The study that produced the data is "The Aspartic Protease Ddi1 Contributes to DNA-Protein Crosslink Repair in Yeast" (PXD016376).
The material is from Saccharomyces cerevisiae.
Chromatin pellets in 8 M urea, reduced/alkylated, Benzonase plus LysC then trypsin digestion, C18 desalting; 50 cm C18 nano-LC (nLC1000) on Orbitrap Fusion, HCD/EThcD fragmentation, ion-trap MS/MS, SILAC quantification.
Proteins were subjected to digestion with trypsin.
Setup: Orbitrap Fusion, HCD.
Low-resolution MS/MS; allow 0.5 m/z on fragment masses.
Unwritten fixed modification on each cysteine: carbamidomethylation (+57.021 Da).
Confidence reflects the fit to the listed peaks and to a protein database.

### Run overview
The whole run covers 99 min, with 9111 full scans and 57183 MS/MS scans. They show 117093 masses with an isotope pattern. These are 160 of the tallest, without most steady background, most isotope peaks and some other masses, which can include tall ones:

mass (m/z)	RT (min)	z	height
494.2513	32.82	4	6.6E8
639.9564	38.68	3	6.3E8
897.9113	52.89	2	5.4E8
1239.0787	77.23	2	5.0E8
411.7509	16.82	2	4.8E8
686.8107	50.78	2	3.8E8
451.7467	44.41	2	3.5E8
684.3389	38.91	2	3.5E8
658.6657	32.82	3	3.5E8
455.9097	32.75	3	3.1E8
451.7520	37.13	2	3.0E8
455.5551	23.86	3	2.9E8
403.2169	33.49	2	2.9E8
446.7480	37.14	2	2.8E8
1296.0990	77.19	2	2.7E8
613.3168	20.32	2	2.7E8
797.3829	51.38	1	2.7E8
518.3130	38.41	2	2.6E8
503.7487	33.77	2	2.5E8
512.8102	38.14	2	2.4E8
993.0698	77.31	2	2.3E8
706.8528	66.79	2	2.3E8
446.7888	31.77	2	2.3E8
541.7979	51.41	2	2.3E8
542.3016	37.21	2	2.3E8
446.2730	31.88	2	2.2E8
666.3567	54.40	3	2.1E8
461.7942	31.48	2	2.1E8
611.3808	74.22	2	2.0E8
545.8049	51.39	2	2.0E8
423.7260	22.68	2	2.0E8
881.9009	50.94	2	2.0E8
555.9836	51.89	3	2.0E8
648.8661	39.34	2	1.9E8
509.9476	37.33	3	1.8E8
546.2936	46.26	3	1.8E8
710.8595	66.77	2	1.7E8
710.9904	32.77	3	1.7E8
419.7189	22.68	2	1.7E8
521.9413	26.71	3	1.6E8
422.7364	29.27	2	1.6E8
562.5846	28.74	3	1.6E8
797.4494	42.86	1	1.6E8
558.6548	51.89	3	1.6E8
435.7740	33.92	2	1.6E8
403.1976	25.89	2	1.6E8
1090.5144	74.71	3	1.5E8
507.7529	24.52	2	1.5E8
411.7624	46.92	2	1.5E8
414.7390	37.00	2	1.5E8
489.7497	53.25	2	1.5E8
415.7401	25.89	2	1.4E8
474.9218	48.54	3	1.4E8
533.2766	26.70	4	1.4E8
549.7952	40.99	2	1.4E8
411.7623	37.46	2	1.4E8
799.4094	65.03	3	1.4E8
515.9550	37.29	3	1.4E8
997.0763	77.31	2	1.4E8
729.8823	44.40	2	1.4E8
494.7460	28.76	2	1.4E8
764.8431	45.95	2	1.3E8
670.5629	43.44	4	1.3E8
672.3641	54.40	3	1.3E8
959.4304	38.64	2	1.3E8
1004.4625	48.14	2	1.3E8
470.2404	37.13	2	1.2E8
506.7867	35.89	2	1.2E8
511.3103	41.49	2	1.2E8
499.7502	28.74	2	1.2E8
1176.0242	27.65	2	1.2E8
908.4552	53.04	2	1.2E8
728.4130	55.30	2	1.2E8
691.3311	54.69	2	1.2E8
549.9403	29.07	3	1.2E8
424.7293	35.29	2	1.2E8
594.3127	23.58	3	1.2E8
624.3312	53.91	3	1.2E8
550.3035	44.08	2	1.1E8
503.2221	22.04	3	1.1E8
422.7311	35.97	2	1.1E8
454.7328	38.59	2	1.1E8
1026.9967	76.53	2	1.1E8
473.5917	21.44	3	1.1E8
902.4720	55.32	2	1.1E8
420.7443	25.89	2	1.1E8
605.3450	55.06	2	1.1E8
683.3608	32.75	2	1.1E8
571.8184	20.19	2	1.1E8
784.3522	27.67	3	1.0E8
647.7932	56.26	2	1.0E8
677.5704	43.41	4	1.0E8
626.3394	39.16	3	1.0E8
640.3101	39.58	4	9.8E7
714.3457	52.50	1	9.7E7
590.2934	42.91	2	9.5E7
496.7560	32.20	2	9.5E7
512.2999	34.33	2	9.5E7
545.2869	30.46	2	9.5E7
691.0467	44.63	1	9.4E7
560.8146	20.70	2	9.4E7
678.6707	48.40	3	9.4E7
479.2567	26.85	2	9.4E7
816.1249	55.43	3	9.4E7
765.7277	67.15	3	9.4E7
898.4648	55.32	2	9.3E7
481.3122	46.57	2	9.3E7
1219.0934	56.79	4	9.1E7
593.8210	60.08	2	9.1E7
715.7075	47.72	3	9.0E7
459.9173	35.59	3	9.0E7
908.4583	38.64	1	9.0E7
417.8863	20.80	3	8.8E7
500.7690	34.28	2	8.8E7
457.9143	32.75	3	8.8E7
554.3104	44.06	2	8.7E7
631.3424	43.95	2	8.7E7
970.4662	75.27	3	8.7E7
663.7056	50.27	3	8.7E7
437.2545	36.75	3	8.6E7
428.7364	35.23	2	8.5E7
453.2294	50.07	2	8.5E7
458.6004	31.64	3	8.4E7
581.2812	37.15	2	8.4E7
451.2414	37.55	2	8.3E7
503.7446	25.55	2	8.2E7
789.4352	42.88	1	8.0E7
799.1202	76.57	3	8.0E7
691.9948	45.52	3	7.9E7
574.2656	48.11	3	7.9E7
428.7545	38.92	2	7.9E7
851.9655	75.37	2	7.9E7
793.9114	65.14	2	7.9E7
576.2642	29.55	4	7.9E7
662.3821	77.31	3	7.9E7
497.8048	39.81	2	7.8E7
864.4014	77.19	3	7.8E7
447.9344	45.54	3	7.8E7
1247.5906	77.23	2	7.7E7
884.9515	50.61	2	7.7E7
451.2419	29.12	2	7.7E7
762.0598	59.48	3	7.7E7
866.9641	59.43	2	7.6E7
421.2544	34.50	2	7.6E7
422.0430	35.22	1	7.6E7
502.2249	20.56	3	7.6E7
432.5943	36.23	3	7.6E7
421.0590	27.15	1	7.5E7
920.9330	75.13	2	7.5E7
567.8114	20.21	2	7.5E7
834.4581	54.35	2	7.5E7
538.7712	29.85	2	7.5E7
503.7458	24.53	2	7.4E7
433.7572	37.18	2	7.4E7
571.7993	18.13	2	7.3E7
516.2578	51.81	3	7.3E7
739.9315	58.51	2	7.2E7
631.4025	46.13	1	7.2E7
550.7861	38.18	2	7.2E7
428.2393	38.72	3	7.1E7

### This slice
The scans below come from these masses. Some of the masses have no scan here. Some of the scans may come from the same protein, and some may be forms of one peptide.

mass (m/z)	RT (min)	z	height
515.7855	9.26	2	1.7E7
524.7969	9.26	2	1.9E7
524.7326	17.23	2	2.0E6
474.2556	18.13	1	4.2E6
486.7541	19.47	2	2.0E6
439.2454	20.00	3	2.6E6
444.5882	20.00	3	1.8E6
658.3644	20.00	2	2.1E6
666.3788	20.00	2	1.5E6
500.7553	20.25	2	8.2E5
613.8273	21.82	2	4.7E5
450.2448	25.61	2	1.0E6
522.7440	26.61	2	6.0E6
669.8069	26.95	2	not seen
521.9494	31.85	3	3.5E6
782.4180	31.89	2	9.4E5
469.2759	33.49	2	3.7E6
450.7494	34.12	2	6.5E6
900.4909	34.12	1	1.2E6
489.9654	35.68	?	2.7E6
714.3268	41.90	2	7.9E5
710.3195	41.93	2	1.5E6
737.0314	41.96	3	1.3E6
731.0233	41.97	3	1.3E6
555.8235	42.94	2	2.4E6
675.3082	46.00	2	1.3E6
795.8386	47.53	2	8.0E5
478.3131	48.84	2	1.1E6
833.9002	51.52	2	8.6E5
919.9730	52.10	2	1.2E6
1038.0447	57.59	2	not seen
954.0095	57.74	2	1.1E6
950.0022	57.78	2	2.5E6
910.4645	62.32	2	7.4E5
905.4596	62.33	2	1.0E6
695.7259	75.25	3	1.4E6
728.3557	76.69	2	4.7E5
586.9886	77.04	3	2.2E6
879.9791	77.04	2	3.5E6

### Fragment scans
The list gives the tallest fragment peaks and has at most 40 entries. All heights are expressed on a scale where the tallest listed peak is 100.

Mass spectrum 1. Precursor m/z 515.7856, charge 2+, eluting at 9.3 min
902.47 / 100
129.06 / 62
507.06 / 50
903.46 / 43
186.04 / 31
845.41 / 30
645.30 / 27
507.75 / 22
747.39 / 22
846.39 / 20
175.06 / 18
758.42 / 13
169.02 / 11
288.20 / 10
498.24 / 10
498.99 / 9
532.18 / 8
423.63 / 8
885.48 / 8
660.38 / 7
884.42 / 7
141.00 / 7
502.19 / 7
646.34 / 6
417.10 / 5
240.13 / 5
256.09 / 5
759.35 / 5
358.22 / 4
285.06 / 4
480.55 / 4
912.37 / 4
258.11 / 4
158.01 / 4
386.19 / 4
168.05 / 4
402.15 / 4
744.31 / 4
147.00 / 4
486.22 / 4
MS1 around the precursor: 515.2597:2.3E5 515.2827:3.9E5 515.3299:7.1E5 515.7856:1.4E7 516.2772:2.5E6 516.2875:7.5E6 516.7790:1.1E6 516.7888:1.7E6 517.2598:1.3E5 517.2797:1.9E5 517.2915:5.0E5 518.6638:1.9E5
Interpreted peaks:
175.06 y1 +R
288.20 y2 +I
402.15 y3 +N
645.30 y5 +EN
758.42 y6 +L
845.41 y7 +S
902.47 y8 +G
186.04 b2 +KG
386.19 b4 +SL
884.42 y8-18
885.48 y8-17
168.05 b2-18
169.02 b2-17
256.09 b3-17
498.24 b5-17
358.22 a4
507.06 precursor-18^2
507.75 precursor-17^2
646.34 y5 M+1
759.35 y6 M+1
846.39 y7 M+1
903.46 y8 M+1
Ranking:
* KGSLENNIR (99%)

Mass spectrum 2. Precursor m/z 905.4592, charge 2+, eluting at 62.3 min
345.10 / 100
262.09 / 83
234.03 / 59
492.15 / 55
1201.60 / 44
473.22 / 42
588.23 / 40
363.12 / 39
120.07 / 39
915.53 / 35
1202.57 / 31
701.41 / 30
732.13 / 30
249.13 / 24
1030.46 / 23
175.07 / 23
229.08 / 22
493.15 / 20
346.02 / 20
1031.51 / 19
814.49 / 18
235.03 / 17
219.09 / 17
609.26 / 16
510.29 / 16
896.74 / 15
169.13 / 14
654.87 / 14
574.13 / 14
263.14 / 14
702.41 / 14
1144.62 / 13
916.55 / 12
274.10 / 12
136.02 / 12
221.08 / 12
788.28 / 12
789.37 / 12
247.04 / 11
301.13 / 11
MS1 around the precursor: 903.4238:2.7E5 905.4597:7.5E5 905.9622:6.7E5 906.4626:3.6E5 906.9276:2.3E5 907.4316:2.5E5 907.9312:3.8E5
Interpreted peaks:
175.07 y1 +R
274.10 y2 +V
473.22 y4 +QA
588.23 y5 +D
701.41 y6 +L
814.49 y7 +L
915.53 y8 +T
1030.46 y9 +D
1144.62 y10 +N
1201.60 y11 +G
262.09 b2 +NF
363.12 b3 +T
510.29 b4 +F
609.26 b5 +V
492.15 b4-18
234.03 a2
345.10 y3 or b3-18
896.74 precursor-18^2
120.07 F immonium
702.41 y6 M+1
916.55 y8 M+1
1031.51 y9 M+1
1202.57 y11 M+1
Ranking:
* NFTFVGNDTLLDQAVR (99%)

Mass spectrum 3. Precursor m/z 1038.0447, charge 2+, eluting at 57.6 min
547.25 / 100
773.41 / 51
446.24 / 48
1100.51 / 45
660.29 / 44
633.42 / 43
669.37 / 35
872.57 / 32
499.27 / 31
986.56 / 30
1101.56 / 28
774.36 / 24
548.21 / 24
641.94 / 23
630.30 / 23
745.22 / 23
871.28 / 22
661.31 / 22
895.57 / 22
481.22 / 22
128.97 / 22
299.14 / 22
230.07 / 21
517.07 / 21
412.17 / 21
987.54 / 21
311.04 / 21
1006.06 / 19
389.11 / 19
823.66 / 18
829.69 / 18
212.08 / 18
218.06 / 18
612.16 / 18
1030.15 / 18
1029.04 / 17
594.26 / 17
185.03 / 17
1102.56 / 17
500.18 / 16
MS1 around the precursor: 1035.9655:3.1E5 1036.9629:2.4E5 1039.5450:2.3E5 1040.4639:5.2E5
Interpreted peaks:
218.06 y2 +AK
389.11 y4 +GN
446.24 y5 +G
547.25 y6 +T
660.29 y7 +I
773.41 y8 +L
872.57 y9 +V
986.56 y10 +N
1100.51 y11 +N
823.66 y16^2
630.30 b6
745.22 b7 +D
128.97 y1-18
311.04 b3-18
412.17 b4-18
499.27 b5-18
1029.04 precursor-18^2
548.21 y6 M+1
661.31 y7 M+1
774.36 y8 M+1
987.54 y10 M+1
1101.56 y11 M+1
Ranking:
* LSQTSIDMVNNVLITGGNAK (99%)

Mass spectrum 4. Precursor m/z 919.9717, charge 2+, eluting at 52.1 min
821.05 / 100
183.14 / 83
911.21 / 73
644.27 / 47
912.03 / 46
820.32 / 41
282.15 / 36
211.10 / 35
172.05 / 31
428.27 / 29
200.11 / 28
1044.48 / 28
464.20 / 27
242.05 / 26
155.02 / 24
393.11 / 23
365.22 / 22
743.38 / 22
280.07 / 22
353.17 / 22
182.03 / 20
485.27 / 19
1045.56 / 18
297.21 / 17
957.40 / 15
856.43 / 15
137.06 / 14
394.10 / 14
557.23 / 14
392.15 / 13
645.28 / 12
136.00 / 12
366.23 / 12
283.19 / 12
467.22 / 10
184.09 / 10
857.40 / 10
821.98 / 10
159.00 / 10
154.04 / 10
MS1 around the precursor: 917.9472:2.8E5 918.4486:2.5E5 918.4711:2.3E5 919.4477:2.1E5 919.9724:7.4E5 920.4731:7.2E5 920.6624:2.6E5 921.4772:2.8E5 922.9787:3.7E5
Interpreted peaks:
155.02 y1 +K[Label:13C(6)15N(2)]
242.05 y2 +S
428.27 y3 +W
557.23 y4 +E
644.27 y5 +S
743.38 y6 +V
856.43 y7 +I
957.40 y8 +T
1044.48 y9 +S
820.32 y15^2
200.11 b2 +QA
297.21 b3 +P
137.06 y1-18
182.03 b2-18
183.14 b2-17
280.07 b3-17
392.15 b4-18
393.11 b4-17
464.20 b5-17
172.05 a2
911.21 precursor-18^2
159.00 W immonium
645.28 y5 M+1
857.40 y7 M+1
1045.56 y9 M+1
Ranking:
* QAPIAANESTIVSEWSK[Label:13C(6)15N(2)] (99%)

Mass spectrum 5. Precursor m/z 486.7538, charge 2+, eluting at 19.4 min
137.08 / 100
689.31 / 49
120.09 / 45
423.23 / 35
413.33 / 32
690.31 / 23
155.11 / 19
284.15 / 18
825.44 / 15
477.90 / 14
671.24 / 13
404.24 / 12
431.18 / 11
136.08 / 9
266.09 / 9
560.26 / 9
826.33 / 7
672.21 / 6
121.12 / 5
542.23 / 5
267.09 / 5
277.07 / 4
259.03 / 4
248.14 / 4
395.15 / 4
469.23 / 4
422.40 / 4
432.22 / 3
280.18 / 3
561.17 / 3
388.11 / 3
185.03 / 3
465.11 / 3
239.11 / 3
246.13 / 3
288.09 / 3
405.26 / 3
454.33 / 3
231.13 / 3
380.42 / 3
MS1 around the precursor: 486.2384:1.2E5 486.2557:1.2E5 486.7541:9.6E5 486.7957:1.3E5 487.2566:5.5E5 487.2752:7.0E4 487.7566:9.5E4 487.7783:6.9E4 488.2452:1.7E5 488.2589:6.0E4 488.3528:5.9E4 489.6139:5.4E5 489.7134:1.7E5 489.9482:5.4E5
Interpreted peaks:
155.11 y1 +K[Label:13C(6)15N(2)]
431.18 y3 +FE
560.26 y4 +E
689.31 y5 +E
825.44 y6 +K[Label:13C(6)15N(2)]
137.08 y1-18
404.24 y6-18^2
395.15 b3-18
266.09 b2-18 or y2-18
284.15 y2 or b2
413.33 y6^2 or b3
671.24 b5-18 or y5-18
477.90 precursor-18^2
432.22 y3 M+1
561.17 y4 M+1
690.31 y5 M+1
826.33 y6 M+1
Ranking:
* FK[Label:13C(6)15N(2)]EEFEK[Label:13C(6)15N(2)] (99%)

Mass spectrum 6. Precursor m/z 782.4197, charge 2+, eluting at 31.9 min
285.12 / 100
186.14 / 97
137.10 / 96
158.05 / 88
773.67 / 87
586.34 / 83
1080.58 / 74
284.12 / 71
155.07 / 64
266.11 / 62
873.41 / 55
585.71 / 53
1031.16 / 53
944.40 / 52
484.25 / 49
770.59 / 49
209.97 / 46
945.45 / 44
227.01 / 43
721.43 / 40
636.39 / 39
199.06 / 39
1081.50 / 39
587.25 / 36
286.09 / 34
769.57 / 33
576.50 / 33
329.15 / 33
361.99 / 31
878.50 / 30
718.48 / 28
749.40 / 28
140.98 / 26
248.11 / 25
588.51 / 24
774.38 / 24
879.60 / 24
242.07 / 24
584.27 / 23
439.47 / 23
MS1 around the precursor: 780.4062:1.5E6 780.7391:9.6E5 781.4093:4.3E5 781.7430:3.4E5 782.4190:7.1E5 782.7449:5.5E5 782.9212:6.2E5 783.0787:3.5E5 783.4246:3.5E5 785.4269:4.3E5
Interpreted peaks:
155.07 y1 +K[Label:13C(6)15N(2)]
284.12 y2 +E
484.25 y4 +SI
636.39 b6
749.40 b7 +L
878.50 b8 +E
1080.58 b10 +SD
584.27 b11^2 +S
137.10 y1-18
773.67 precursor-18^2
774.38 precursor-17^2
1081.50 b10 M+1
Ranking:
* R[Label:13C(6)15N(4)]ATSPLLESDSIEK[Label:13C(6)15N(2)] (99%)

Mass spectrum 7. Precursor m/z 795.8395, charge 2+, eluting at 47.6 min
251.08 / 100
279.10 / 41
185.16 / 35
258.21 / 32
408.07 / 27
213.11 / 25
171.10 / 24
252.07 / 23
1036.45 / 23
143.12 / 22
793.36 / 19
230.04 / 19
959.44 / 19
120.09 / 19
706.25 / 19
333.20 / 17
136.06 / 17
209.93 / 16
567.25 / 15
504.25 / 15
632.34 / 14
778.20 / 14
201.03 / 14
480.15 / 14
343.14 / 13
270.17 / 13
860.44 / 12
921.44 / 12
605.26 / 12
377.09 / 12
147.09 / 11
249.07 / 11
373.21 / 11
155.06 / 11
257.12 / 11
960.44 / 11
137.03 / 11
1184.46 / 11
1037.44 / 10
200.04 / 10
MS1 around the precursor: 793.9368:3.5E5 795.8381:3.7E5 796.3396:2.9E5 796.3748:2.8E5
Interpreted peaks:
155.06 y1 +K[Label:13C(6)15N(2)]
270.17 y2 +D
504.25 y4 +SF
605.26 y5 +T
706.25 y6 +T
793.36 y7 +S
921.44 y8 +Q
1036.45 y9 +D
279.10 b2 +DY
408.07 b3 +E
251.08 a2
120.09 F immonium
136.06 Y immonium
1037.44 y9 M+1
Ranking:
* DYEFDQSTTSFDK[Label:13C(6)15N(2)] (99%)

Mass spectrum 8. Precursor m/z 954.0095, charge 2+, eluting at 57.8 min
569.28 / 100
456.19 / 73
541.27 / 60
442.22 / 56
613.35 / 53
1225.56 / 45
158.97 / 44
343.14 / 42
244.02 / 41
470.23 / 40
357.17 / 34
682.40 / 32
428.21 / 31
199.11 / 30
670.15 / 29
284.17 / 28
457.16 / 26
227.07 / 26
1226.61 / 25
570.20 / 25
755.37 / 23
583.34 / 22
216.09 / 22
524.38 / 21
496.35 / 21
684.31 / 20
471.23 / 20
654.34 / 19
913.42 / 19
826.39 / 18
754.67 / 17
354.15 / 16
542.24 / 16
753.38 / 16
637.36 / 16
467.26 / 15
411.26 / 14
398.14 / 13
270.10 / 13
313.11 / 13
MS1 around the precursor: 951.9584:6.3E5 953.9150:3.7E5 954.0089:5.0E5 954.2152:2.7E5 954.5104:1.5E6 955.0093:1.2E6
Interpreted peaks:
270.10 y2 +DK[Label:13C(6)15N(2)]
398.14 y3 +Q
613.35 y5 +SQ
684.31 y6 +A
755.37 y7 +A
826.39 y8 +A
913.42 y9 +S
1225.56 y12 +PNT
670.15 y13^2 +L
227.07 b2 +IL
284.17 b3 +G
470.23 b4 +W
569.28 b5 +V
682.40 b6 +L
199.11 a2
442.22 a4
654.34 a6
158.97 W immonium
570.20 b5 M+1
1226.61 y12 M+1
Ranking:
* ILGWVLPNTSAAASQQDK[Label:13C(6)15N(2)] (99%)

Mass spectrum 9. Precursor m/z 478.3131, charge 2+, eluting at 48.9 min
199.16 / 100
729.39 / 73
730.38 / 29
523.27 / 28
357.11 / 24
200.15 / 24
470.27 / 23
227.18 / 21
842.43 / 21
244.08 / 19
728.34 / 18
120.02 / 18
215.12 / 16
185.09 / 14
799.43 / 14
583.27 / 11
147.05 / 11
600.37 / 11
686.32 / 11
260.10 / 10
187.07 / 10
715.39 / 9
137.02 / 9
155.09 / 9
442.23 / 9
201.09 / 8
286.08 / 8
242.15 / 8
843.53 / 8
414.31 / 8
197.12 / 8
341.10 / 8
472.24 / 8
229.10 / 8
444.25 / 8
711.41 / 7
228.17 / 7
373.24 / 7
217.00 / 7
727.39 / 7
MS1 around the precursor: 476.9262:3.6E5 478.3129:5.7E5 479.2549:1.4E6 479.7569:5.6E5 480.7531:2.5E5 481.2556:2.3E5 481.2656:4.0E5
Interpreted peaks:
147.05 y1 +K
260.10 y2 +I
373.24 y3 +I
600.37 y5 +NL
729.39 y6 +E
842.43 y7 +I
227.18 b2 +LI
470.27 b4 +EN
583.27 b5 +L
242.15 y2-18
711.41 y6-18
199.16 a2
442.23 a4
730.38 y6 M+1
843.53 y7 M+1
Ranking:
* LIENLIIK (80%)
* LINEILLK (10%)
More than one sequence is compatible with the scan.

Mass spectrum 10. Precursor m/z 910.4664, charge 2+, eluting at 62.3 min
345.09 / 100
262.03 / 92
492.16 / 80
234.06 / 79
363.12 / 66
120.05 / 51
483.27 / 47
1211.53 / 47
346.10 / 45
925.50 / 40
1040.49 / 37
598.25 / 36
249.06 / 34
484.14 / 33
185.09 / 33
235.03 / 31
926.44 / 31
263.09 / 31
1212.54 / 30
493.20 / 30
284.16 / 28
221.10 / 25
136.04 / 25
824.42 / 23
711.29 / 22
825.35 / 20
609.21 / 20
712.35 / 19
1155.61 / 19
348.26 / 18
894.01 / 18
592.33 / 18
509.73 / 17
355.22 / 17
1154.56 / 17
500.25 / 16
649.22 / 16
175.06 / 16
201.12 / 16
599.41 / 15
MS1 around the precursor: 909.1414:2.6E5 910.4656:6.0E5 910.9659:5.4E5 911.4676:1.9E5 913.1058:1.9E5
Relative to scan 2, the neutral mass is about 10.01 Da heavier. Recurring here: scan 2's b2, b3 and b5. Moved by the same mass: scan 2's y1 to 185.09, y2 to 284.16, y4 to 483.27, y5 to 598.25, y6 to 711.29.
Interpreted peaks:
185.09 y1 +R[Label:13C(6)15N(4)]
284.16 y2 +V
355.22 y3 +A
483.27 y4 +Q
598.25 y5 +D
711.29 y6 +L
824.42 y7 +L
925.50 y8 +T
1040.49 y9 +D
1154.56 y10 +N
1211.53 y11 +G
262.03 b2 +NF
363.12 b3 +T
609.21 b5 +FV
345.09 b3-18
492.16 b4-18
592.33 b5-17
649.22 b6-17
234.06 a2
120.05 F immonium
493.20 b4-18 M+1
599.41 y5 M+1
1212.54 y11 M+1
Ranking:
* NFTFVGNDTLLDQAVR[Label:13C(6)15N(4)] (99%)

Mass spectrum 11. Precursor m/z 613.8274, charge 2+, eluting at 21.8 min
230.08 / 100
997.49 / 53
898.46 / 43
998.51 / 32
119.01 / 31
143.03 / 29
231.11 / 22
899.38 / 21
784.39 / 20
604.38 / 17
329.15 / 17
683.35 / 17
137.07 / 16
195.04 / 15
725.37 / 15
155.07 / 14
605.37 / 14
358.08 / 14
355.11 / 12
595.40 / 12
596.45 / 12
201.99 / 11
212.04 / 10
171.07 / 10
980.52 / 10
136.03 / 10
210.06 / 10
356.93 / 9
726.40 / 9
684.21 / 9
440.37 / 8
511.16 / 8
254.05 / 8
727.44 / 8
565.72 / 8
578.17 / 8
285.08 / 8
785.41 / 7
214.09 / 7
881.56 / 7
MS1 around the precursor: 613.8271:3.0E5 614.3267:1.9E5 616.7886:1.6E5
Interpreted peaks:
155.07 y1 +K[Label:13C(6)15N(2)]
254.05 y2 +V
440.37 y4 +SV
683.35 y7 +GGE
784.39 y8 +T
898.46 y9 +N
997.49 y10 +V
230.08 b2 +TQ
329.15 b3 +V
137.07 y1-18
881.56 y9-17
980.52 y10-17
212.04 b2-18
201.99 a2
684.21 y7 M+1
785.41 y8 M+1
899.38 y9 M+1
998.51 y10 M+1
Ranking:
* TQVNTGGESVVK[Label:13C(6)15N(2)] (99%)

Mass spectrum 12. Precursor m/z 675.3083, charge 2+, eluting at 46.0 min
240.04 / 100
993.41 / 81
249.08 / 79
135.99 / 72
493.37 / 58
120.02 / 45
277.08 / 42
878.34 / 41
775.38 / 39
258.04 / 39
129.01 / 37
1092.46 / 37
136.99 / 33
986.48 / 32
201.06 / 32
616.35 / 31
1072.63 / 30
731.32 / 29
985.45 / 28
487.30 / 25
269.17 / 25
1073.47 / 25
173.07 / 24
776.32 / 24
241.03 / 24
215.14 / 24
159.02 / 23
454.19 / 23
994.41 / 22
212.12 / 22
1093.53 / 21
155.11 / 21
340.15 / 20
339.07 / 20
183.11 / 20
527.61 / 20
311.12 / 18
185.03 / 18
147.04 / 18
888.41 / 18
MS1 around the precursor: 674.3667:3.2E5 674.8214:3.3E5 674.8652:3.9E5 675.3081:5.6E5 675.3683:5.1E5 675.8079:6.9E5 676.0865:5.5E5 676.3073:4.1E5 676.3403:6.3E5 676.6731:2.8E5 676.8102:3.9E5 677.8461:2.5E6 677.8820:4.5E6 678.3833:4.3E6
Interpreted peaks:
155.11 y1 +K[Label:13C(6)15N(2)]
269.17 y2 +N
487.30 y4 +FA
616.35 y5 +E
731.32 y6 +D
878.34 y7 +F
993.41 y8 +D
1092.46 y9 +V
258.04 b2 +EQ
240.04 b2-18
339.07 b3-18
454.19 b4-18
340.15 y3 or b3-17
120.02 F immonium
994.41 y8 M+1
1093.53 y9 M+1
Ranking:
* EQVDFDEFANK[Label:13C(6)15N(2)] (99%)

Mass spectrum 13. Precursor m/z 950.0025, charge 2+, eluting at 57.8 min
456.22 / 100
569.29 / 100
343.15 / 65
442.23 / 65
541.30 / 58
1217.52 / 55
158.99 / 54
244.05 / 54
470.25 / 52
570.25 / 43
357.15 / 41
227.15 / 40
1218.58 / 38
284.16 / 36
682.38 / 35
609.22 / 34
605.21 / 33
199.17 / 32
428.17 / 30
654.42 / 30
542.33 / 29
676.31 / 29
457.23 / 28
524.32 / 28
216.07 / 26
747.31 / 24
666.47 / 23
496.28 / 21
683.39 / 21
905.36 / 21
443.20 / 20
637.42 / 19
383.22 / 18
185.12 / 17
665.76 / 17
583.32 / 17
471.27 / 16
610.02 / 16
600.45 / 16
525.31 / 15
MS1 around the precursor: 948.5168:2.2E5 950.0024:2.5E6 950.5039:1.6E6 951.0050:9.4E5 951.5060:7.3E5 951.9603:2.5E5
Relative to scan 8, the neutral mass is about 8.01 Da lighter. Shared peaks include that scan's b2, b3, b4, b5 and b6. Shifted by that mass: scan 8's y5 to 605.21, y6 to 676.31, y7 to 747.31, y9 to 905.36, y12 to 1217.52.
Interpreted peaks:
605.21 y5
676.31 y6 +A
747.31 y7 +A
905.36 y9 +SA
1217.52 y12 +PNT
609.22 y12^2
665.76 y13^2 +L
227.15 b2 +IL
284.16 b3 +G
470.25 b4 +W
569.29 b5 +V
682.38 b6 +L
244.05 y2-18
600.45 y12-18^2
199.17 a2
442.23 a4
541.30 a5
654.42 a6
158.99 W immonium
471.27 b4 M+1
570.25 b5 M+1
1218.58 y12 M+1
Ranking:
* ILGWVLPNTSAAASQQDK (99%)

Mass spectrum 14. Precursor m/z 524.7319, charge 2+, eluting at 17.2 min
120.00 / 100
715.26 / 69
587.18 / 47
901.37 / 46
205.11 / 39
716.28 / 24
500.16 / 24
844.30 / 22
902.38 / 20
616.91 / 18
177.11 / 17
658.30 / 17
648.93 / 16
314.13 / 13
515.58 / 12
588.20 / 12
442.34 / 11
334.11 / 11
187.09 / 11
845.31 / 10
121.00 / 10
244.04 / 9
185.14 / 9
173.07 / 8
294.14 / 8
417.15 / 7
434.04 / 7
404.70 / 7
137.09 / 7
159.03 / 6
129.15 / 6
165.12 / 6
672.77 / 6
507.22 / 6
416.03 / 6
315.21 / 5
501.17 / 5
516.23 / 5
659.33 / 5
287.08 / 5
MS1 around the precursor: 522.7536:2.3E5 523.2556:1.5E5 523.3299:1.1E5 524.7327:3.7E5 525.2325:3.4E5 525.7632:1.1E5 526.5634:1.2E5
Interpreted peaks:
185.14 y1 +R[Label:13C(6)15N(4)]
314.13 y2 +E
500.16 y4 +GE
587.18 y5 +S
294.14 y5^2
658.30 y6 +A
715.26 y7 +G
844.30 y8 +E
901.37 y9 +G
205.11 b2 +FG
334.11 b3 +E
442.34 y9-18^2
187.09 b2-18
177.11 a2
515.58 precursor-18^2
501.17 y4 M+1
659.33 y6 M+1
716.28 y7 M+1
845.31 y8 M+1
902.38 y9 M+1
Ranking:
* FGEGASGEER[Label:13C(6)15N(4)] (99%)

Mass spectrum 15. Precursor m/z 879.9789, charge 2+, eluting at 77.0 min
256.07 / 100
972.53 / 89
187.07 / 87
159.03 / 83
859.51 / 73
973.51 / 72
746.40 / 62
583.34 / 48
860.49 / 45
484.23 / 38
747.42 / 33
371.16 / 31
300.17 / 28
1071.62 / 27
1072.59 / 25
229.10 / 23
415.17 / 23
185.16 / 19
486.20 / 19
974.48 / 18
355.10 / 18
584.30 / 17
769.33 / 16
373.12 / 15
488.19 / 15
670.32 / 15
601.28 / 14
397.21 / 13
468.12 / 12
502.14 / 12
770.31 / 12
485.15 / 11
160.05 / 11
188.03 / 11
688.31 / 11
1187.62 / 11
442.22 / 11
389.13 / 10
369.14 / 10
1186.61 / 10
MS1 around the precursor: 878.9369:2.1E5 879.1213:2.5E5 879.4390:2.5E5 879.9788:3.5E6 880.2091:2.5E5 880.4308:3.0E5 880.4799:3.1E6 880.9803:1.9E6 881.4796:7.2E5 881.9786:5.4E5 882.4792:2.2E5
Interpreted peaks:
185.16 y1 +R[Label:13C(6)15N(4)]
256.07 y2 +A
371.16 y3 +D
484.23 y4 +L
583.34 y5 +V
746.40 y6 +Y
859.51 y7 +L
972.53 y8 +I
1071.62 y9 +V
1186.61 y10 +D
187.07 b2 +SV
300.17 b3 +I
415.17 b4 +D
486.20 b5 +A
688.31 b7 +SD
397.21 b4-18
468.12 b5-18
670.32 b7-18
769.33 b8-18
159.03 a2
485.15 y4 M+1
584.30 y5 M+1
747.42 y6 M+1
860.49 y7 M+1
Ranking:
* SVIDASDVILYVLDAR[Label:13C(6)15N(4)] (99%)

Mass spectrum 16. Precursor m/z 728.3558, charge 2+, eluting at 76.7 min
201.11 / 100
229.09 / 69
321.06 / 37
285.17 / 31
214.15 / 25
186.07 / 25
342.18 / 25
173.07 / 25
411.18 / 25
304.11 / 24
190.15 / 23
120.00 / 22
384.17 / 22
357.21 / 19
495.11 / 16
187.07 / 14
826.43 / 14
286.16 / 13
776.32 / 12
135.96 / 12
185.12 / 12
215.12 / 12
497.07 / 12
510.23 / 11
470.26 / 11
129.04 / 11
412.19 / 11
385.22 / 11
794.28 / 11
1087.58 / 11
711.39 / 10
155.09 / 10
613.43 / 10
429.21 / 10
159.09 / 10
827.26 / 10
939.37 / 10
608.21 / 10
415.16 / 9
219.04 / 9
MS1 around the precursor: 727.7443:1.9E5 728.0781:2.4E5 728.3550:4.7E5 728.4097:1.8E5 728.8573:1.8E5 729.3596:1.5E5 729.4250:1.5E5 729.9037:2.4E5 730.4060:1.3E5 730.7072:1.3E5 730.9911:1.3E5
Interpreted peaks: none
Ranking: not identified

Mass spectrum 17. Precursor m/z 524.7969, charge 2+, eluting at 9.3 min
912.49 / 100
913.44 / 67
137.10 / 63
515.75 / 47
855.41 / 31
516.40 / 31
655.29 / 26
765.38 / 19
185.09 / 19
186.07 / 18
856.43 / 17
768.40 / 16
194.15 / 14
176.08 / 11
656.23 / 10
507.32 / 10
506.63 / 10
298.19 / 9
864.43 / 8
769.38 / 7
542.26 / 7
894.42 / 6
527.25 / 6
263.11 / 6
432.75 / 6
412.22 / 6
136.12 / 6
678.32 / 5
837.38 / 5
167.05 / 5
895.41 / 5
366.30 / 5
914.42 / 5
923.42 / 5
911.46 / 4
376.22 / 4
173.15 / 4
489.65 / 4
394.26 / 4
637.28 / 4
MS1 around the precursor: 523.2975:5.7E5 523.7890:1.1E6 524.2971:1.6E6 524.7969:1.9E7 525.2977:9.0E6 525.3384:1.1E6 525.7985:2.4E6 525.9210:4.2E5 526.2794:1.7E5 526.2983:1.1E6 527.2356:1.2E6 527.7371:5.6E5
Interpreted peaks:
185.09 y1 +R[Label:13C(6)15N(4)]
298.19 y2 +I
412.22 y3 +N
655.29 y5 +EN
768.40 y6 +L
855.41 y7 +S
912.49 y8 +G
194.15 b2 +K[Label:13C(6)15N(2)]G
864.43 b8
432.75 b8^2
167.05 y1-18
837.38 y7-18
894.42 y8-18
176.08 b2-18
263.11 b3-18
366.30 a4
515.75 precursor-18^2
656.23 y5 M+1
769.38 y6 M+1
856.43 y7 M+1
913.44 y8 M+1
Ranking:
* K[Label:13C(6)15N(2)]GSLENNIR[Label:13C(6)15N(4)] (99%)

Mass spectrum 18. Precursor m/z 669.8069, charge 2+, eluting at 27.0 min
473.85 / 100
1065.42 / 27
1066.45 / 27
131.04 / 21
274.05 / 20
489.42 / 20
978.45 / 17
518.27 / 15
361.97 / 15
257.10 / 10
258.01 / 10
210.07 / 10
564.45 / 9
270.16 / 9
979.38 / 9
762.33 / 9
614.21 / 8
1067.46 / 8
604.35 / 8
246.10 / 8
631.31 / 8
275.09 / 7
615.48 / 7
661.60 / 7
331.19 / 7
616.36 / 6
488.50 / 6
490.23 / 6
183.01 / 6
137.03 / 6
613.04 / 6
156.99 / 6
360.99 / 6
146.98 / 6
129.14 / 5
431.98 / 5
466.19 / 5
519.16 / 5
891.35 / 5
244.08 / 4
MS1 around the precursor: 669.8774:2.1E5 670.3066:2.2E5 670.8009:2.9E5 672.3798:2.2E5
Interpreted peaks:
146.98 y1 +K
275.09 y2 +Q
518.27 y4 +NE
631.31 y5 +I
762.33 y6 +M
891.35 y7 +E
978.45 y8 +S
1065.42 y9 +S
274.05 b2 +IC
360.99 b3 +S
129.14 y1-18
257.10 y2-18
614.21 y5-17
604.35 y10-18^2
246.10 a2
519.16 y4 M+1
979.38 y8 M+1
Ranking:
* ICSSEMINEQK (99%)

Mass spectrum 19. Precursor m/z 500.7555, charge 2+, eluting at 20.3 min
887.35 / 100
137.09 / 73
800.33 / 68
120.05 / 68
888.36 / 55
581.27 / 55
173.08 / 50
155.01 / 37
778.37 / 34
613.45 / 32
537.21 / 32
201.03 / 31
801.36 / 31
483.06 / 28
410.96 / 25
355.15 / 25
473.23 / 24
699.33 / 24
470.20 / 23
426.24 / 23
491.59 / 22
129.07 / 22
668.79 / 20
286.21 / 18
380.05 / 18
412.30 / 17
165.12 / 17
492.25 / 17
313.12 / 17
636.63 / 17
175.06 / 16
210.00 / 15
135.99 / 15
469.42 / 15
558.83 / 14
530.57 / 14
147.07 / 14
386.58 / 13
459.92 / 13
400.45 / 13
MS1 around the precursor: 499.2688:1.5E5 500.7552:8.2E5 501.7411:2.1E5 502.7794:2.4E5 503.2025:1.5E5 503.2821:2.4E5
Interpreted peaks:
155.01 y1 +K[Label:13C(6)15N(2)]
355.15 y3 +SI
470.20 y4 +D
699.33 y6 +ND
800.33 y7 +T
887.35 y8 +S
201.03 b2 +IS
137.09 y1-18
173.08 a2
491.59 precursor-18^2
801.36 y7 M+1
888.36 y8 M+1
Ranking:
* ISTNDDSIK[Label:13C(6)15N(2)] (99%)

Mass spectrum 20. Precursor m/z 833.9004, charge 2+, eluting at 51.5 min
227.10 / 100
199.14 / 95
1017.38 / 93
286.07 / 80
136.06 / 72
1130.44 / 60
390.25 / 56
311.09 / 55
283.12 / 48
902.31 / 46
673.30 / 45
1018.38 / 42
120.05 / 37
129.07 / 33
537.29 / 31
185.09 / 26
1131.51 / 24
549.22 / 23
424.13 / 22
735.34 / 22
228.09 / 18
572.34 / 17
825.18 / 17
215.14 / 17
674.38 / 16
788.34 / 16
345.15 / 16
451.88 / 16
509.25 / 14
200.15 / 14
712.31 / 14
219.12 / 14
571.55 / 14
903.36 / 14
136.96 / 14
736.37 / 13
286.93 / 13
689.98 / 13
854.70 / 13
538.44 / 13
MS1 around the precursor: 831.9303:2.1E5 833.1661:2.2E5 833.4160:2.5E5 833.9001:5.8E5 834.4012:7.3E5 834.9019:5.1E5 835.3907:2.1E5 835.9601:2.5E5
Interpreted peaks:
185.09 y1 +R[Label:13C(6)15N(4)]
286.07 y2 +T
572.34 y5 +GND
673.30 y6 +T
788.34 y7 +D
902.31 y8 +N
451.88 y8^2
1017.38 y9 +D
1130.44 y10 +I
227.10 b2 +II
390.25 b3 +Y
537.29 b4 +F
199.14 a2
509.25 a4 or y9^2
825.18 precursor-18^2
120.05 F immonium
136.06 Y immonium
538.44 b4 M+1
674.38 y6 M+1
903.36 y8 M+1
1018.38 y9 M+1
1131.51 y10 M+1
Ranking:
* IIYFIDNDTGNDTR[Label:13C(6)15N(4)] (99%)

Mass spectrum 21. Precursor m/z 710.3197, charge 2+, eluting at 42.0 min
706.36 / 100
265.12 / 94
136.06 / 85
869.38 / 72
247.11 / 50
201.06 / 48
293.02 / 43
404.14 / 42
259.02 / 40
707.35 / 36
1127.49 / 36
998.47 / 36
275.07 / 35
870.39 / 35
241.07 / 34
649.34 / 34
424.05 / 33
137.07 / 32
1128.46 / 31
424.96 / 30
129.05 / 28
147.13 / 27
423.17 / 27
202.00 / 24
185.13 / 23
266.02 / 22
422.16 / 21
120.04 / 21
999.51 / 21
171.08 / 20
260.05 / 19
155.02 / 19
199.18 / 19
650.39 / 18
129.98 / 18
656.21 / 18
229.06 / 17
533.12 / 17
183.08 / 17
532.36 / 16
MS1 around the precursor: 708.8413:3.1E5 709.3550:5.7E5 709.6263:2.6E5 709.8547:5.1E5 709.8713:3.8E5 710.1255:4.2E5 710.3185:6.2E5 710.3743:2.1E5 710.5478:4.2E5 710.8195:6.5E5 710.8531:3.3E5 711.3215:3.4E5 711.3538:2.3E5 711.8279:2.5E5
Interpreted peaks:
147.13 y1 +K
423.17 y3 +YI
649.34 y5 +PE
706.36 y6 +G
869.38 y7 +Y
998.47 y8 +E
1127.49 y9 +E
293.02 b2 +EY
422.16 b3 +E
129.05 y1-18
275.07 b2-18
404.14 b3-18
533.12 b4-18
265.12 a2
136.06 Y immonium
650.39 y5 M+1
707.35 y6 M+1
870.39 y7 M+1
999.51 y8 M+1
1128.46 y9 M+1
Ranking:
* EYEEYGPEYIK (99%)

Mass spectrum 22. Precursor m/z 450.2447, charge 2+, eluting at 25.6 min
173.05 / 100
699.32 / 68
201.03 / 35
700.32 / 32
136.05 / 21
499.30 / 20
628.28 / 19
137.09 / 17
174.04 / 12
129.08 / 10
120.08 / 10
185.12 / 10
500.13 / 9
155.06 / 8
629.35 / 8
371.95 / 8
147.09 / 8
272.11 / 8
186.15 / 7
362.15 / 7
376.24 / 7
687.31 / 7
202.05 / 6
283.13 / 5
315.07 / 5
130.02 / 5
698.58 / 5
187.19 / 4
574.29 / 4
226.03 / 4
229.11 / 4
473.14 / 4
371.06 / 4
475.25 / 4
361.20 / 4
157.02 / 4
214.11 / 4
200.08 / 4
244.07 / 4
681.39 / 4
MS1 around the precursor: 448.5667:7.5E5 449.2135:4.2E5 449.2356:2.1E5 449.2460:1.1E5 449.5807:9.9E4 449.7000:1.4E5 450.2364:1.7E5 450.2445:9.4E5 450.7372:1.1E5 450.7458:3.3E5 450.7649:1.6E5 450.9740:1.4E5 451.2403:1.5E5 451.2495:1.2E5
Interpreted peaks:
185.12 y1 +R[Label:13C(6)15N(4)]
499.30 y4 +NLS
699.32 y6 +AE
201.03 b2 +SL
681.39 y6-18
173.05 a2
244.07 a3
687.31 a7
628.28 y5 or b6
500.13 y4 M+1
700.32 y6 M+1
Ranking:
* SLAENLSR[Label:13C(6)15N(4)] (99%)

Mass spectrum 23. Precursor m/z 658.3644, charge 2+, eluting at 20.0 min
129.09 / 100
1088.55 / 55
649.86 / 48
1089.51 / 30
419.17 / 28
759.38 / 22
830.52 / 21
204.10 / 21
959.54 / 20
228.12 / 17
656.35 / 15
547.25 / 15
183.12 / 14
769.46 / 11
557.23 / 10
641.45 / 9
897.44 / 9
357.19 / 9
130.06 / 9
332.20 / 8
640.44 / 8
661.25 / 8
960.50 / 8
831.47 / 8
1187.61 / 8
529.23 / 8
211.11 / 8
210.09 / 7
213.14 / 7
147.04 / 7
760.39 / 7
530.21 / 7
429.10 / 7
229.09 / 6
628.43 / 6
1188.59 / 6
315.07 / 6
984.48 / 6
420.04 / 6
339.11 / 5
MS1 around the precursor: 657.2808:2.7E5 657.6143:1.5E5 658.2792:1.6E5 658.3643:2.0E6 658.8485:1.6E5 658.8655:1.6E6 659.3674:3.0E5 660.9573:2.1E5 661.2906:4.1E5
Interpreted peaks:
147.04 y1 +K
204.10 y2 +G
332.20 y3 +Q
419.17 y4 +S
547.25 y5 +Q
759.38 y7 +VL
830.52 y8 +A
959.54 y9 +E
1088.55 y10 +E
1187.61 y11 +V
228.12 b2 +KV
357.19 b3 +E
557.23 b5 +EA
656.35 b6 +V
769.46 b7 +L
897.44 b8 +Q
984.48 b9 +S
129.09 y1-18
315.07 y3-17
210.09 b2-18
211.11 b2-17
339.11 b3-18
628.43 a6
420.04 y4 M+1
760.39 y7 M+1
831.47 y8 M+1
960.50 y9 M+1
1089.51 y10 M+1
1188.59 y11 M+1
Ranking:
* KVEEAVLQSQGK (99%)

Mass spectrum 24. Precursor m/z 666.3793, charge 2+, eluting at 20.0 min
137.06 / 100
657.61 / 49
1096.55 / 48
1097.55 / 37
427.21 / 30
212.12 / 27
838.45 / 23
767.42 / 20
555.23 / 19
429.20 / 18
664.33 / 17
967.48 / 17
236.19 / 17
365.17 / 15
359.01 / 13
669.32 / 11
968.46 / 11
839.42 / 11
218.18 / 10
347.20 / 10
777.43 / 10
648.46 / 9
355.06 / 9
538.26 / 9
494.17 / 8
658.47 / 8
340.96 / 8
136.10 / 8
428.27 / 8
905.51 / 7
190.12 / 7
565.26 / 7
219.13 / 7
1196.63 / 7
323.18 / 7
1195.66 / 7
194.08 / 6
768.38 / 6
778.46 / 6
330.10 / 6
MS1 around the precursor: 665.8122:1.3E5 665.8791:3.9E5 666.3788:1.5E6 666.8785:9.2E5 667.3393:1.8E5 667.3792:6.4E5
Interpreted peaks:
212.12 y2 +GK[Label:13C(6)15N(2)]
427.21 y4 +SQ
555.23 y5 +Q
767.42 y7 +VL
838.45 y8 +A
967.48 y9 +E
1096.55 y10 +E
1195.66 y11 +V
236.19 b2 +K[Label:13C(6)15N(2)]V
365.17 b3 +E
494.17 b4 +E
565.26 b5 +A
664.33 b6 +V
777.43 b7 +L
905.51 b8 +Q
137.06 y1-18
194.08 y2-18
323.18 y3-17
538.26 y5-17
218.18 b2-18
347.20 b3-18
657.61 precursor-18^2
428.27 y4 M+1
768.38 y7 M+1
778.46 b7 M+1
839.42 y8 M+1
968.46 y9 M+1
1097.55 y10 M+1
Ranking:
* K[Label:13C(6)15N(2)]VEEAVLQSQGK[Label:13C(6)15N(2)] (99%)

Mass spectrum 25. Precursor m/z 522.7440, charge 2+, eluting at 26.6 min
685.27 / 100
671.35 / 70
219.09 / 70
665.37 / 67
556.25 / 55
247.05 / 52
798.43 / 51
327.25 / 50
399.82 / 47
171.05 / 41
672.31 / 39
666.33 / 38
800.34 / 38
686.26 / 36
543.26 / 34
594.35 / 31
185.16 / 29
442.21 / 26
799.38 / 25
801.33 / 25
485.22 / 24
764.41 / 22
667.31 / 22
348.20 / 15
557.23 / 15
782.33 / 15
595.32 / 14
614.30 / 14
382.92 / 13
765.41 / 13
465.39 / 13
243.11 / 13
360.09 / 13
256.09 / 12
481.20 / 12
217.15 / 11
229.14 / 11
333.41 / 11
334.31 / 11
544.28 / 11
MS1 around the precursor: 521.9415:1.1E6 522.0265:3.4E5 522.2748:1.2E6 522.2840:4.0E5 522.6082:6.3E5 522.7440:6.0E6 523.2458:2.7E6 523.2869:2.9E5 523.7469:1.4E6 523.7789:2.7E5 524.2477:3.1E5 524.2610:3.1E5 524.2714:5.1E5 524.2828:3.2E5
Interpreted peaks:
185.16 y1 +R[Label:13C(6)15N(4)]
348.20 y2 +Y
485.22 y3 +H
556.25 y4 +A
685.27 y5 +E
798.43 y6 +I
399.82 y6^2
465.39 y7^2 +M
247.05 b2 +DM
360.09 b3 +I
229.14 b2-18
219.09 a2
557.23 y4 M+1
686.26 y5 M+1
799.38 y6 M+1
Ranking:
* DMIEAHYR[Label:13C(6)15N(4)] (99%)

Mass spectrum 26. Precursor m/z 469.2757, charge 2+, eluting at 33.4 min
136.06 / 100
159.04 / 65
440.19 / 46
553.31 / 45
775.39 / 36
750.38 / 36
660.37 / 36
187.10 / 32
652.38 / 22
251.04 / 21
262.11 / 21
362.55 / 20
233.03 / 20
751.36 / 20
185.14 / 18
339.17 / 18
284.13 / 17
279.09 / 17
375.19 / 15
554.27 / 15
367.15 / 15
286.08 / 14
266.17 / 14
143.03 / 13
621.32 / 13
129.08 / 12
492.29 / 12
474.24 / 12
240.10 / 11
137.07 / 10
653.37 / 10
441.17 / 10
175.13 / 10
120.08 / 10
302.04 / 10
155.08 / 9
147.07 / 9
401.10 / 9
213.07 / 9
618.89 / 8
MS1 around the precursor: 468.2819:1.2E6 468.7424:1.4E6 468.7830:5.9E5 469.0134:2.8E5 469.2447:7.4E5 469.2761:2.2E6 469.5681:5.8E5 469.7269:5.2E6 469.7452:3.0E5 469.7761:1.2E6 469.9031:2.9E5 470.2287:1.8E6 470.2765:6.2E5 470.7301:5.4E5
Interpreted peaks:
155.08 y1 +K[Label:13C(6)15N(2)]
284.13 y2 +E
440.19 y4 +GV
553.31 y5 +L
652.38 y6 +V
187.10 b2 +EG
286.08 b3 +V
266.17 y2-18
367.15 b4-18
159.04 a2
441.17 y4 M+1
554.27 y5 M+1
653.37 y6 M+1
Ranking:
* EGVVLGVEK[Label:13C(6)15N(2)] (99%)

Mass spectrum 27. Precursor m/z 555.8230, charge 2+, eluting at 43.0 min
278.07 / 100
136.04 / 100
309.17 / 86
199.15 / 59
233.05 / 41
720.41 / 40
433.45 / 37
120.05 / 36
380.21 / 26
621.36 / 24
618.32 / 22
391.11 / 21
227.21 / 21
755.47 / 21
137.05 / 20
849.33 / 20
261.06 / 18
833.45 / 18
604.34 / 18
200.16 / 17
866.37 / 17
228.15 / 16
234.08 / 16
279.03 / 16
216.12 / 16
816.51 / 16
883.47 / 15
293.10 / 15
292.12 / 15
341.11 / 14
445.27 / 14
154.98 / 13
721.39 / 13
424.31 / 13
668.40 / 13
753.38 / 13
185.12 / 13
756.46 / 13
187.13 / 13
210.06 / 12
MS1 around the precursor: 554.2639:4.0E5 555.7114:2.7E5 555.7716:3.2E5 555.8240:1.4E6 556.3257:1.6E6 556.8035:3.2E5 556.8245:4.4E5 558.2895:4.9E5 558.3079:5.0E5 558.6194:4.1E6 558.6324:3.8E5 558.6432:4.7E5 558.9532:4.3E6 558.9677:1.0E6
Interpreted peaks:
154.98 y1 +K[Label:13C(6)15N(2)]
309.17 y3 +PG
380.21 y4 +A
621.36 y6 +QL
720.41 y7 +V
833.45 y8 +I
278.07 b2 +YN
391.11 b3 +I
618.32 b5 +VQ
292.12 y3-17
604.34 y6-17
816.51 y8-17
261.06 b2-17
721.39 y7 M+1
Ranking:
* YNIVQLAPGK[Label:13C(6)15N(2)] (99%)

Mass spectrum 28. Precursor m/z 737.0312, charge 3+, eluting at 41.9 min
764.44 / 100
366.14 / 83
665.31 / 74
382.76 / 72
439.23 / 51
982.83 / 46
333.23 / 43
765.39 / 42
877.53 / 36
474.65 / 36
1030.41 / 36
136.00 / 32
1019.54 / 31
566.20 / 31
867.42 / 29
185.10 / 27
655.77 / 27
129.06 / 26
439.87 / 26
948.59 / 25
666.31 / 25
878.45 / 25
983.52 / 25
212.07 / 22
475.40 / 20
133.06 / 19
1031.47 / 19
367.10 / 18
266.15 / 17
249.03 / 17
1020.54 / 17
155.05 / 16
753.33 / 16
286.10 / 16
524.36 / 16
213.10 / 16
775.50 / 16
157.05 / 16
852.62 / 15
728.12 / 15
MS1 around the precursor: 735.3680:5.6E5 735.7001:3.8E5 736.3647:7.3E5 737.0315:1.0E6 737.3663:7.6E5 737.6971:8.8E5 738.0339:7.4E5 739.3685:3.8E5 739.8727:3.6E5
Interpreted peaks:
155.05 y1 +K[Label:13C(6)15N(2)]
366.14 y3 +PN
524.36 y5 +GT
753.33 y7 +ND
867.42 y8 +N
1030.41 y9 +Y
566.20 b5
665.31 b6 +V
333.23 b6^2
764.44 b7 +V
382.76 b7^2
877.53 b8 +L
439.23 b8^2
948.59 b9 +A
474.65 b9^2
1019.54 b10 +A
136.00 Y immonium
367.10 y3 M+1
666.31 b6 M+1
765.39 b7 M+1
878.45 b8 M+1
1020.54 b10 M+1
1031.47 y9 M+1
Ranking:
* R[Label:13C(6)15N(4)]GDNIVVLAACYNNDGTPNK[Label:13C(6)15N(2)] (99%)

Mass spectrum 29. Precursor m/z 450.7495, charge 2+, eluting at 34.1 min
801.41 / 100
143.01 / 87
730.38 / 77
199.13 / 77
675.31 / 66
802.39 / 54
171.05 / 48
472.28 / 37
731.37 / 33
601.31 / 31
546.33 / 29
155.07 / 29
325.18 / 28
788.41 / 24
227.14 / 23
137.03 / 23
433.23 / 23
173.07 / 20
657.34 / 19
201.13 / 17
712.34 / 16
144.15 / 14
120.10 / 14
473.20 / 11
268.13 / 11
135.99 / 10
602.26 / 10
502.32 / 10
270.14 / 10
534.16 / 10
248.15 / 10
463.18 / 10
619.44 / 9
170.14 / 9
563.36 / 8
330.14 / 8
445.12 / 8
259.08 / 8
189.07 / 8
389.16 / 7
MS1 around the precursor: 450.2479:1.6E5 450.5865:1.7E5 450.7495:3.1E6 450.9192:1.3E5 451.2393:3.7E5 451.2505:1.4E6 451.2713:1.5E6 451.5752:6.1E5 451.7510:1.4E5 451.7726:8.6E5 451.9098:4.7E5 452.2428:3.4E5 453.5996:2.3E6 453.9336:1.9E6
Interpreted peaks:
155.07 y1 +K[Label:13C(6)15N(2)]
268.13 y2 +I
325.18 y3 +G
472.28 y4 +F
601.31 y5 +E
730.38 y6 +E
801.41 y7 +A
171.05 b2 +VA
137.03 y1-18
712.34 y6-18
143.01 a2
120.10 F immonium
473.20 y4 M+1
602.26 y5 M+1
731.37 y6 M+1
802.39 y7 M+1
Ranking:
* VAEEFGIK[Label:13C(6)15N(2)] (99%)

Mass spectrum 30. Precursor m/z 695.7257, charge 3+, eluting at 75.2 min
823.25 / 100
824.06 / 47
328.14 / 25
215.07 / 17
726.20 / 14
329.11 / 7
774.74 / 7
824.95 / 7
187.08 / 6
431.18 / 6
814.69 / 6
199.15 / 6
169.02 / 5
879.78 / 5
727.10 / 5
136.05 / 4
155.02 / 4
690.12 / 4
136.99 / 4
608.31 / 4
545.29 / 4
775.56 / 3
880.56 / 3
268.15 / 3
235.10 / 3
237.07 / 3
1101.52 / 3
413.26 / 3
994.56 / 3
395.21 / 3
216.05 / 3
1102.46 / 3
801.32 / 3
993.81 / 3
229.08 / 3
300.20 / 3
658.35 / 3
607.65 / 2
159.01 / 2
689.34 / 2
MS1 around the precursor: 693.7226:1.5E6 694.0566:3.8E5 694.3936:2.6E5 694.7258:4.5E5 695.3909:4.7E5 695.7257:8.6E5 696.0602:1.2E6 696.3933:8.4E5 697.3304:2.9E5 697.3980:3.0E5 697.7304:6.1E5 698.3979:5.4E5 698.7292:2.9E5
Interpreted peaks:
155.02 y1 +K[Label:13C(6)15N(2)]
268.15 y2 +L
431.18 y3 +Y
545.29 y4 +N
658.35 y5 +L
1101.52 y8 +EQW
726.20 y11^2 +HVL
823.25 y13^2 +PP
215.07 b2 +VD
328.14 b3 +L
187.08 a2
300.20 a3
136.05 Y immonium
159.01 W immonium
1102.46 y8 M+1
Ranking:
* VDLIPPHVLEQWLNYLK[Label:13C(6)15N(2)] (99%)

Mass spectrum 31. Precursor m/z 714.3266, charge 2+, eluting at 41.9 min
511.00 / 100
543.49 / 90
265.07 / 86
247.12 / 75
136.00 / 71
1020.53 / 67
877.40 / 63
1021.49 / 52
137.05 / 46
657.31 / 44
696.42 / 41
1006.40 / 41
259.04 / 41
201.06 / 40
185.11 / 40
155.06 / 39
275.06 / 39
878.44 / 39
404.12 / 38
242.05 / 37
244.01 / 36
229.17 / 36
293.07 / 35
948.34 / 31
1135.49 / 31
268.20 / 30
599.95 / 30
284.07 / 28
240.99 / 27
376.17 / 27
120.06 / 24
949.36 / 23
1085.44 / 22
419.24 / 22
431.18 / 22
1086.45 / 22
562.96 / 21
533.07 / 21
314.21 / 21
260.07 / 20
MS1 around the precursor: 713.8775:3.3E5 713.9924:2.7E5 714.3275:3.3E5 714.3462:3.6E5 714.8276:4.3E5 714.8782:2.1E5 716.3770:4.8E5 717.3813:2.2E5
Relative to scan 21, this peptide measures about 8.01 Da heavier. The peaks in common include scan 21's b2. Shifted by that mass: scan 21's y1 to 155.06, y3 to 431.18, y5 to 657.31, y7 to 877.40, y8 to 1006.40.
Interpreted peaks:
155.06 y1 +K[Label:13C(6)15N(2)]
268.20 y2 +I
431.18 y3 +Y
657.31 y5 +PE
877.40 y7 +YG
1006.40 y8 +E
1135.49 y9 +E
293.07 b2 +EY
275.06 b2-18
404.12 b3-18
533.07 b4-18
265.07 a2
136.00 Y immonium
878.44 y7 M+1
Ranking:
* EYEEYGPEYIK[Label:13C(6)15N(2)] (99%)

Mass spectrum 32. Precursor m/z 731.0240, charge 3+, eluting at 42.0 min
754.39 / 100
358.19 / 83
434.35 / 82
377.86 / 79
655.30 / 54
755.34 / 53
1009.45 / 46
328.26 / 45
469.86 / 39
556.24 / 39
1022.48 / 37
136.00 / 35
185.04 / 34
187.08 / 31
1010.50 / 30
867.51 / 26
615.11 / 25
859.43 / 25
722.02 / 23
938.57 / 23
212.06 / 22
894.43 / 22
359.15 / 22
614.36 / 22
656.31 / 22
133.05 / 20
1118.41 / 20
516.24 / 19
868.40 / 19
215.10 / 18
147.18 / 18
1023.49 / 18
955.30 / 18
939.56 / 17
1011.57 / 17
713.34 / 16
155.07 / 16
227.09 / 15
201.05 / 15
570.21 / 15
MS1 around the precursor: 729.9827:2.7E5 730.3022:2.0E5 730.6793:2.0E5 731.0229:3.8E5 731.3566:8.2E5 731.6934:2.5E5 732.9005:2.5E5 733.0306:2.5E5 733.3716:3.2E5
Interpreted peaks:
147.18 y1 +K
358.19 y3 +PN
516.24 y5 +GT
859.43 y8 +NND
1022.48 y9 +Y
556.24 b5
655.30 b6 +V
328.26 b6^2
754.39 b7 +V
377.86 b7^2
867.51 b8 +L
434.35 b8^2
938.57 b9 +A
469.86 b9^2
614.36 y6-17
136.00 Y immonium
359.15 y3 M+1
656.31 b6 M+1
755.34 b7 M+1
868.40 b8 M+1
939.56 b9 M+1
1023.49 y9 M+1
Ranking:
* RGDNIVVLAACYNNDGTPNK (99%)

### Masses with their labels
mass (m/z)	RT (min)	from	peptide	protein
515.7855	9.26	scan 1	KGSLENNIR	RPL10
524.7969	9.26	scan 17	K[Label:13C(6)15N(2)]GSLENNIR[Label:13C(6)15N(4)]	RPL10
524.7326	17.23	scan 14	FGEGASGEER[Label:13C(6)15N(4)]	PUP2
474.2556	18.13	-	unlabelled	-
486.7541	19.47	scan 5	FK[Label:13C(6)15N(2)]EEFEK[Label:13C(6)15N(2)]	YRB1
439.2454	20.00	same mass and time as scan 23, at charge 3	KVEEAVLQSQGK	NUG1
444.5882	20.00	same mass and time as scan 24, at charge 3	K[Label:13C(6)15N(2)]VEEAVLQSQGK[Label:13C(6)15N(2)]	NUG1
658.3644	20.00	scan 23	KVEEAVLQSQGK	NUG1
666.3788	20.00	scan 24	K[Label:13C(6)15N(2)]VEEAVLQSQGK[Label:13C(6)15N(2)]	NUG1
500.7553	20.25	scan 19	ISTNDDSIK[Label:13C(6)15N(2)]	RGR1
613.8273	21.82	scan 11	TQVNTGGESVVK[Label:13C(6)15N(2)]	RGR1
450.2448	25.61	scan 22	SLAENLSR[Label:13C(6)15N(4)]	EHT1
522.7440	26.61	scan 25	DMIEAHYR[Label:13C(6)15N(4)]	GLN1
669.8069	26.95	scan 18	ICSSEMINEQK	RGR1
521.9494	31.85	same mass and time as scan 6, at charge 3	R[Label:13C(6)15N(4)]ATSPLLESDSIEK[Label:13C(6)15N(2)]	PUP2
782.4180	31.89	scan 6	R[Label:13C(6)15N(4)]ATSPLLESDSIEK[Label:13C(6)15N(2)]	PUP2
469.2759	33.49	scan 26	EGVVLGVEK[Label:13C(6)15N(2)]	PUP2
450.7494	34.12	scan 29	VAEEFGIK[Label:13C(6)15N(2)]	GLN1
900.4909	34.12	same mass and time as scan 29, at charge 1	VAEEFGIK[Label:13C(6)15N(2)]	GLN1
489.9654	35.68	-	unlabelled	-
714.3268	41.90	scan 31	EYEEYGPEYIK[Label:13C(6)15N(2)]	ARP5
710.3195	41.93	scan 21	EYEEYGPEYIK	ARP5
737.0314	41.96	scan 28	R[Label:13C(6)15N(4)]GDNIVVLAACYNNDGTPNK[Label:13C(6)15N(2)]	GLN1
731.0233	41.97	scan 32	RGDNIVVLAACYNNDGTPNK	GLN1
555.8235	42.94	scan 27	YNIVQLAPGK[Label:13C(6)15N(2)]	SRM1
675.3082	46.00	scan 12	EQVDFDEFANK[Label:13C(6)15N(2)]	EHT1
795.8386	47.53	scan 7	DYEFDQSTTSFDK[Label:13C(6)15N(2)]	EHT1
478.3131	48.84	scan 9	LIENLIIK (uncertain)	-
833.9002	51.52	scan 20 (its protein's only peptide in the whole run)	IIYFIDNDTGNDTR[Label:13C(6)15N(4)]	YDR476C (rests on one peptide)
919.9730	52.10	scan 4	QAPIAANESTIVSEWSK[Label:13C(6)15N(2)]	NUG1
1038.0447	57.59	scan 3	LSQTSIDMVNNVLITGGNAK	ARP5
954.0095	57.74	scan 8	ILGWVLPNTSAAASQQDK[Label:13C(6)15N(2)]	NUG1
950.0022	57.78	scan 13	ILGWVLPNTSAAASQQDK	NUG1
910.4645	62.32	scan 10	NFTFVGNDTLLDQAVR[Label:13C(6)15N(4)]	ARP5
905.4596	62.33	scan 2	NFTFVGNDTLLDQAVR	ARP5
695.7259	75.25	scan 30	VDLIPPHVLEQWLNYLK[Label:13C(6)15N(2)]	NUG1
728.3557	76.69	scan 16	unlabelled	-
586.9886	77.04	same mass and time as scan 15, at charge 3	SVIDASDVILYVLDAR[Label:13C(6)15N(4)]	NUG1
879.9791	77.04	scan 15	SVIDASDVILYVLDAR[Label:13C(6)15N(4)]	NUG1

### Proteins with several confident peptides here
- Scans 2, 3, 10, 21 and 31: 3 peptides of Actin-related protein 5 (ARP5, P53946). These scans cover residues 78-93, 657-676 and 733-743 of its 755 residues.
- Scans 4, 8, 13, 15, 23, 24 and 30: 5 peptides of Nuclear GTP-binding protein NUG1 (NUG1, P40010). These scans cover residues 171-186, 195-206, 215-231, 449-466 and 478-494 of its 520 residues.
- Scans 6, 14 and 26: 3 peptides of Proteasome subunit alpha type-5 (PUP2, P32379). These scans cover residues 44-66 and 123-132 of its 260 residues.
- Scans 7, 12 and 22: 3 peptides of Medium-chain fatty acid ethyl ester synthase/esterase 2 (EHT1, P38295). These scans cover residues 40-50, 115-127 and 185-192 of its 451 residues.
- Scans 11, 18 and 19: 3 peptides of Mediator of RNA polymerase II transcription subunit 14 (RGR1, P19263). These scans cover residues 588-599, 717-727 and 884-892 of its 1082 residues.
- Scans 25, 28, 29 and 32: 3 peptides of Glutamine synthetase (GLN1, P32288). These scans cover residues 88-107, 171-178 and 225-232 of its 370 residues.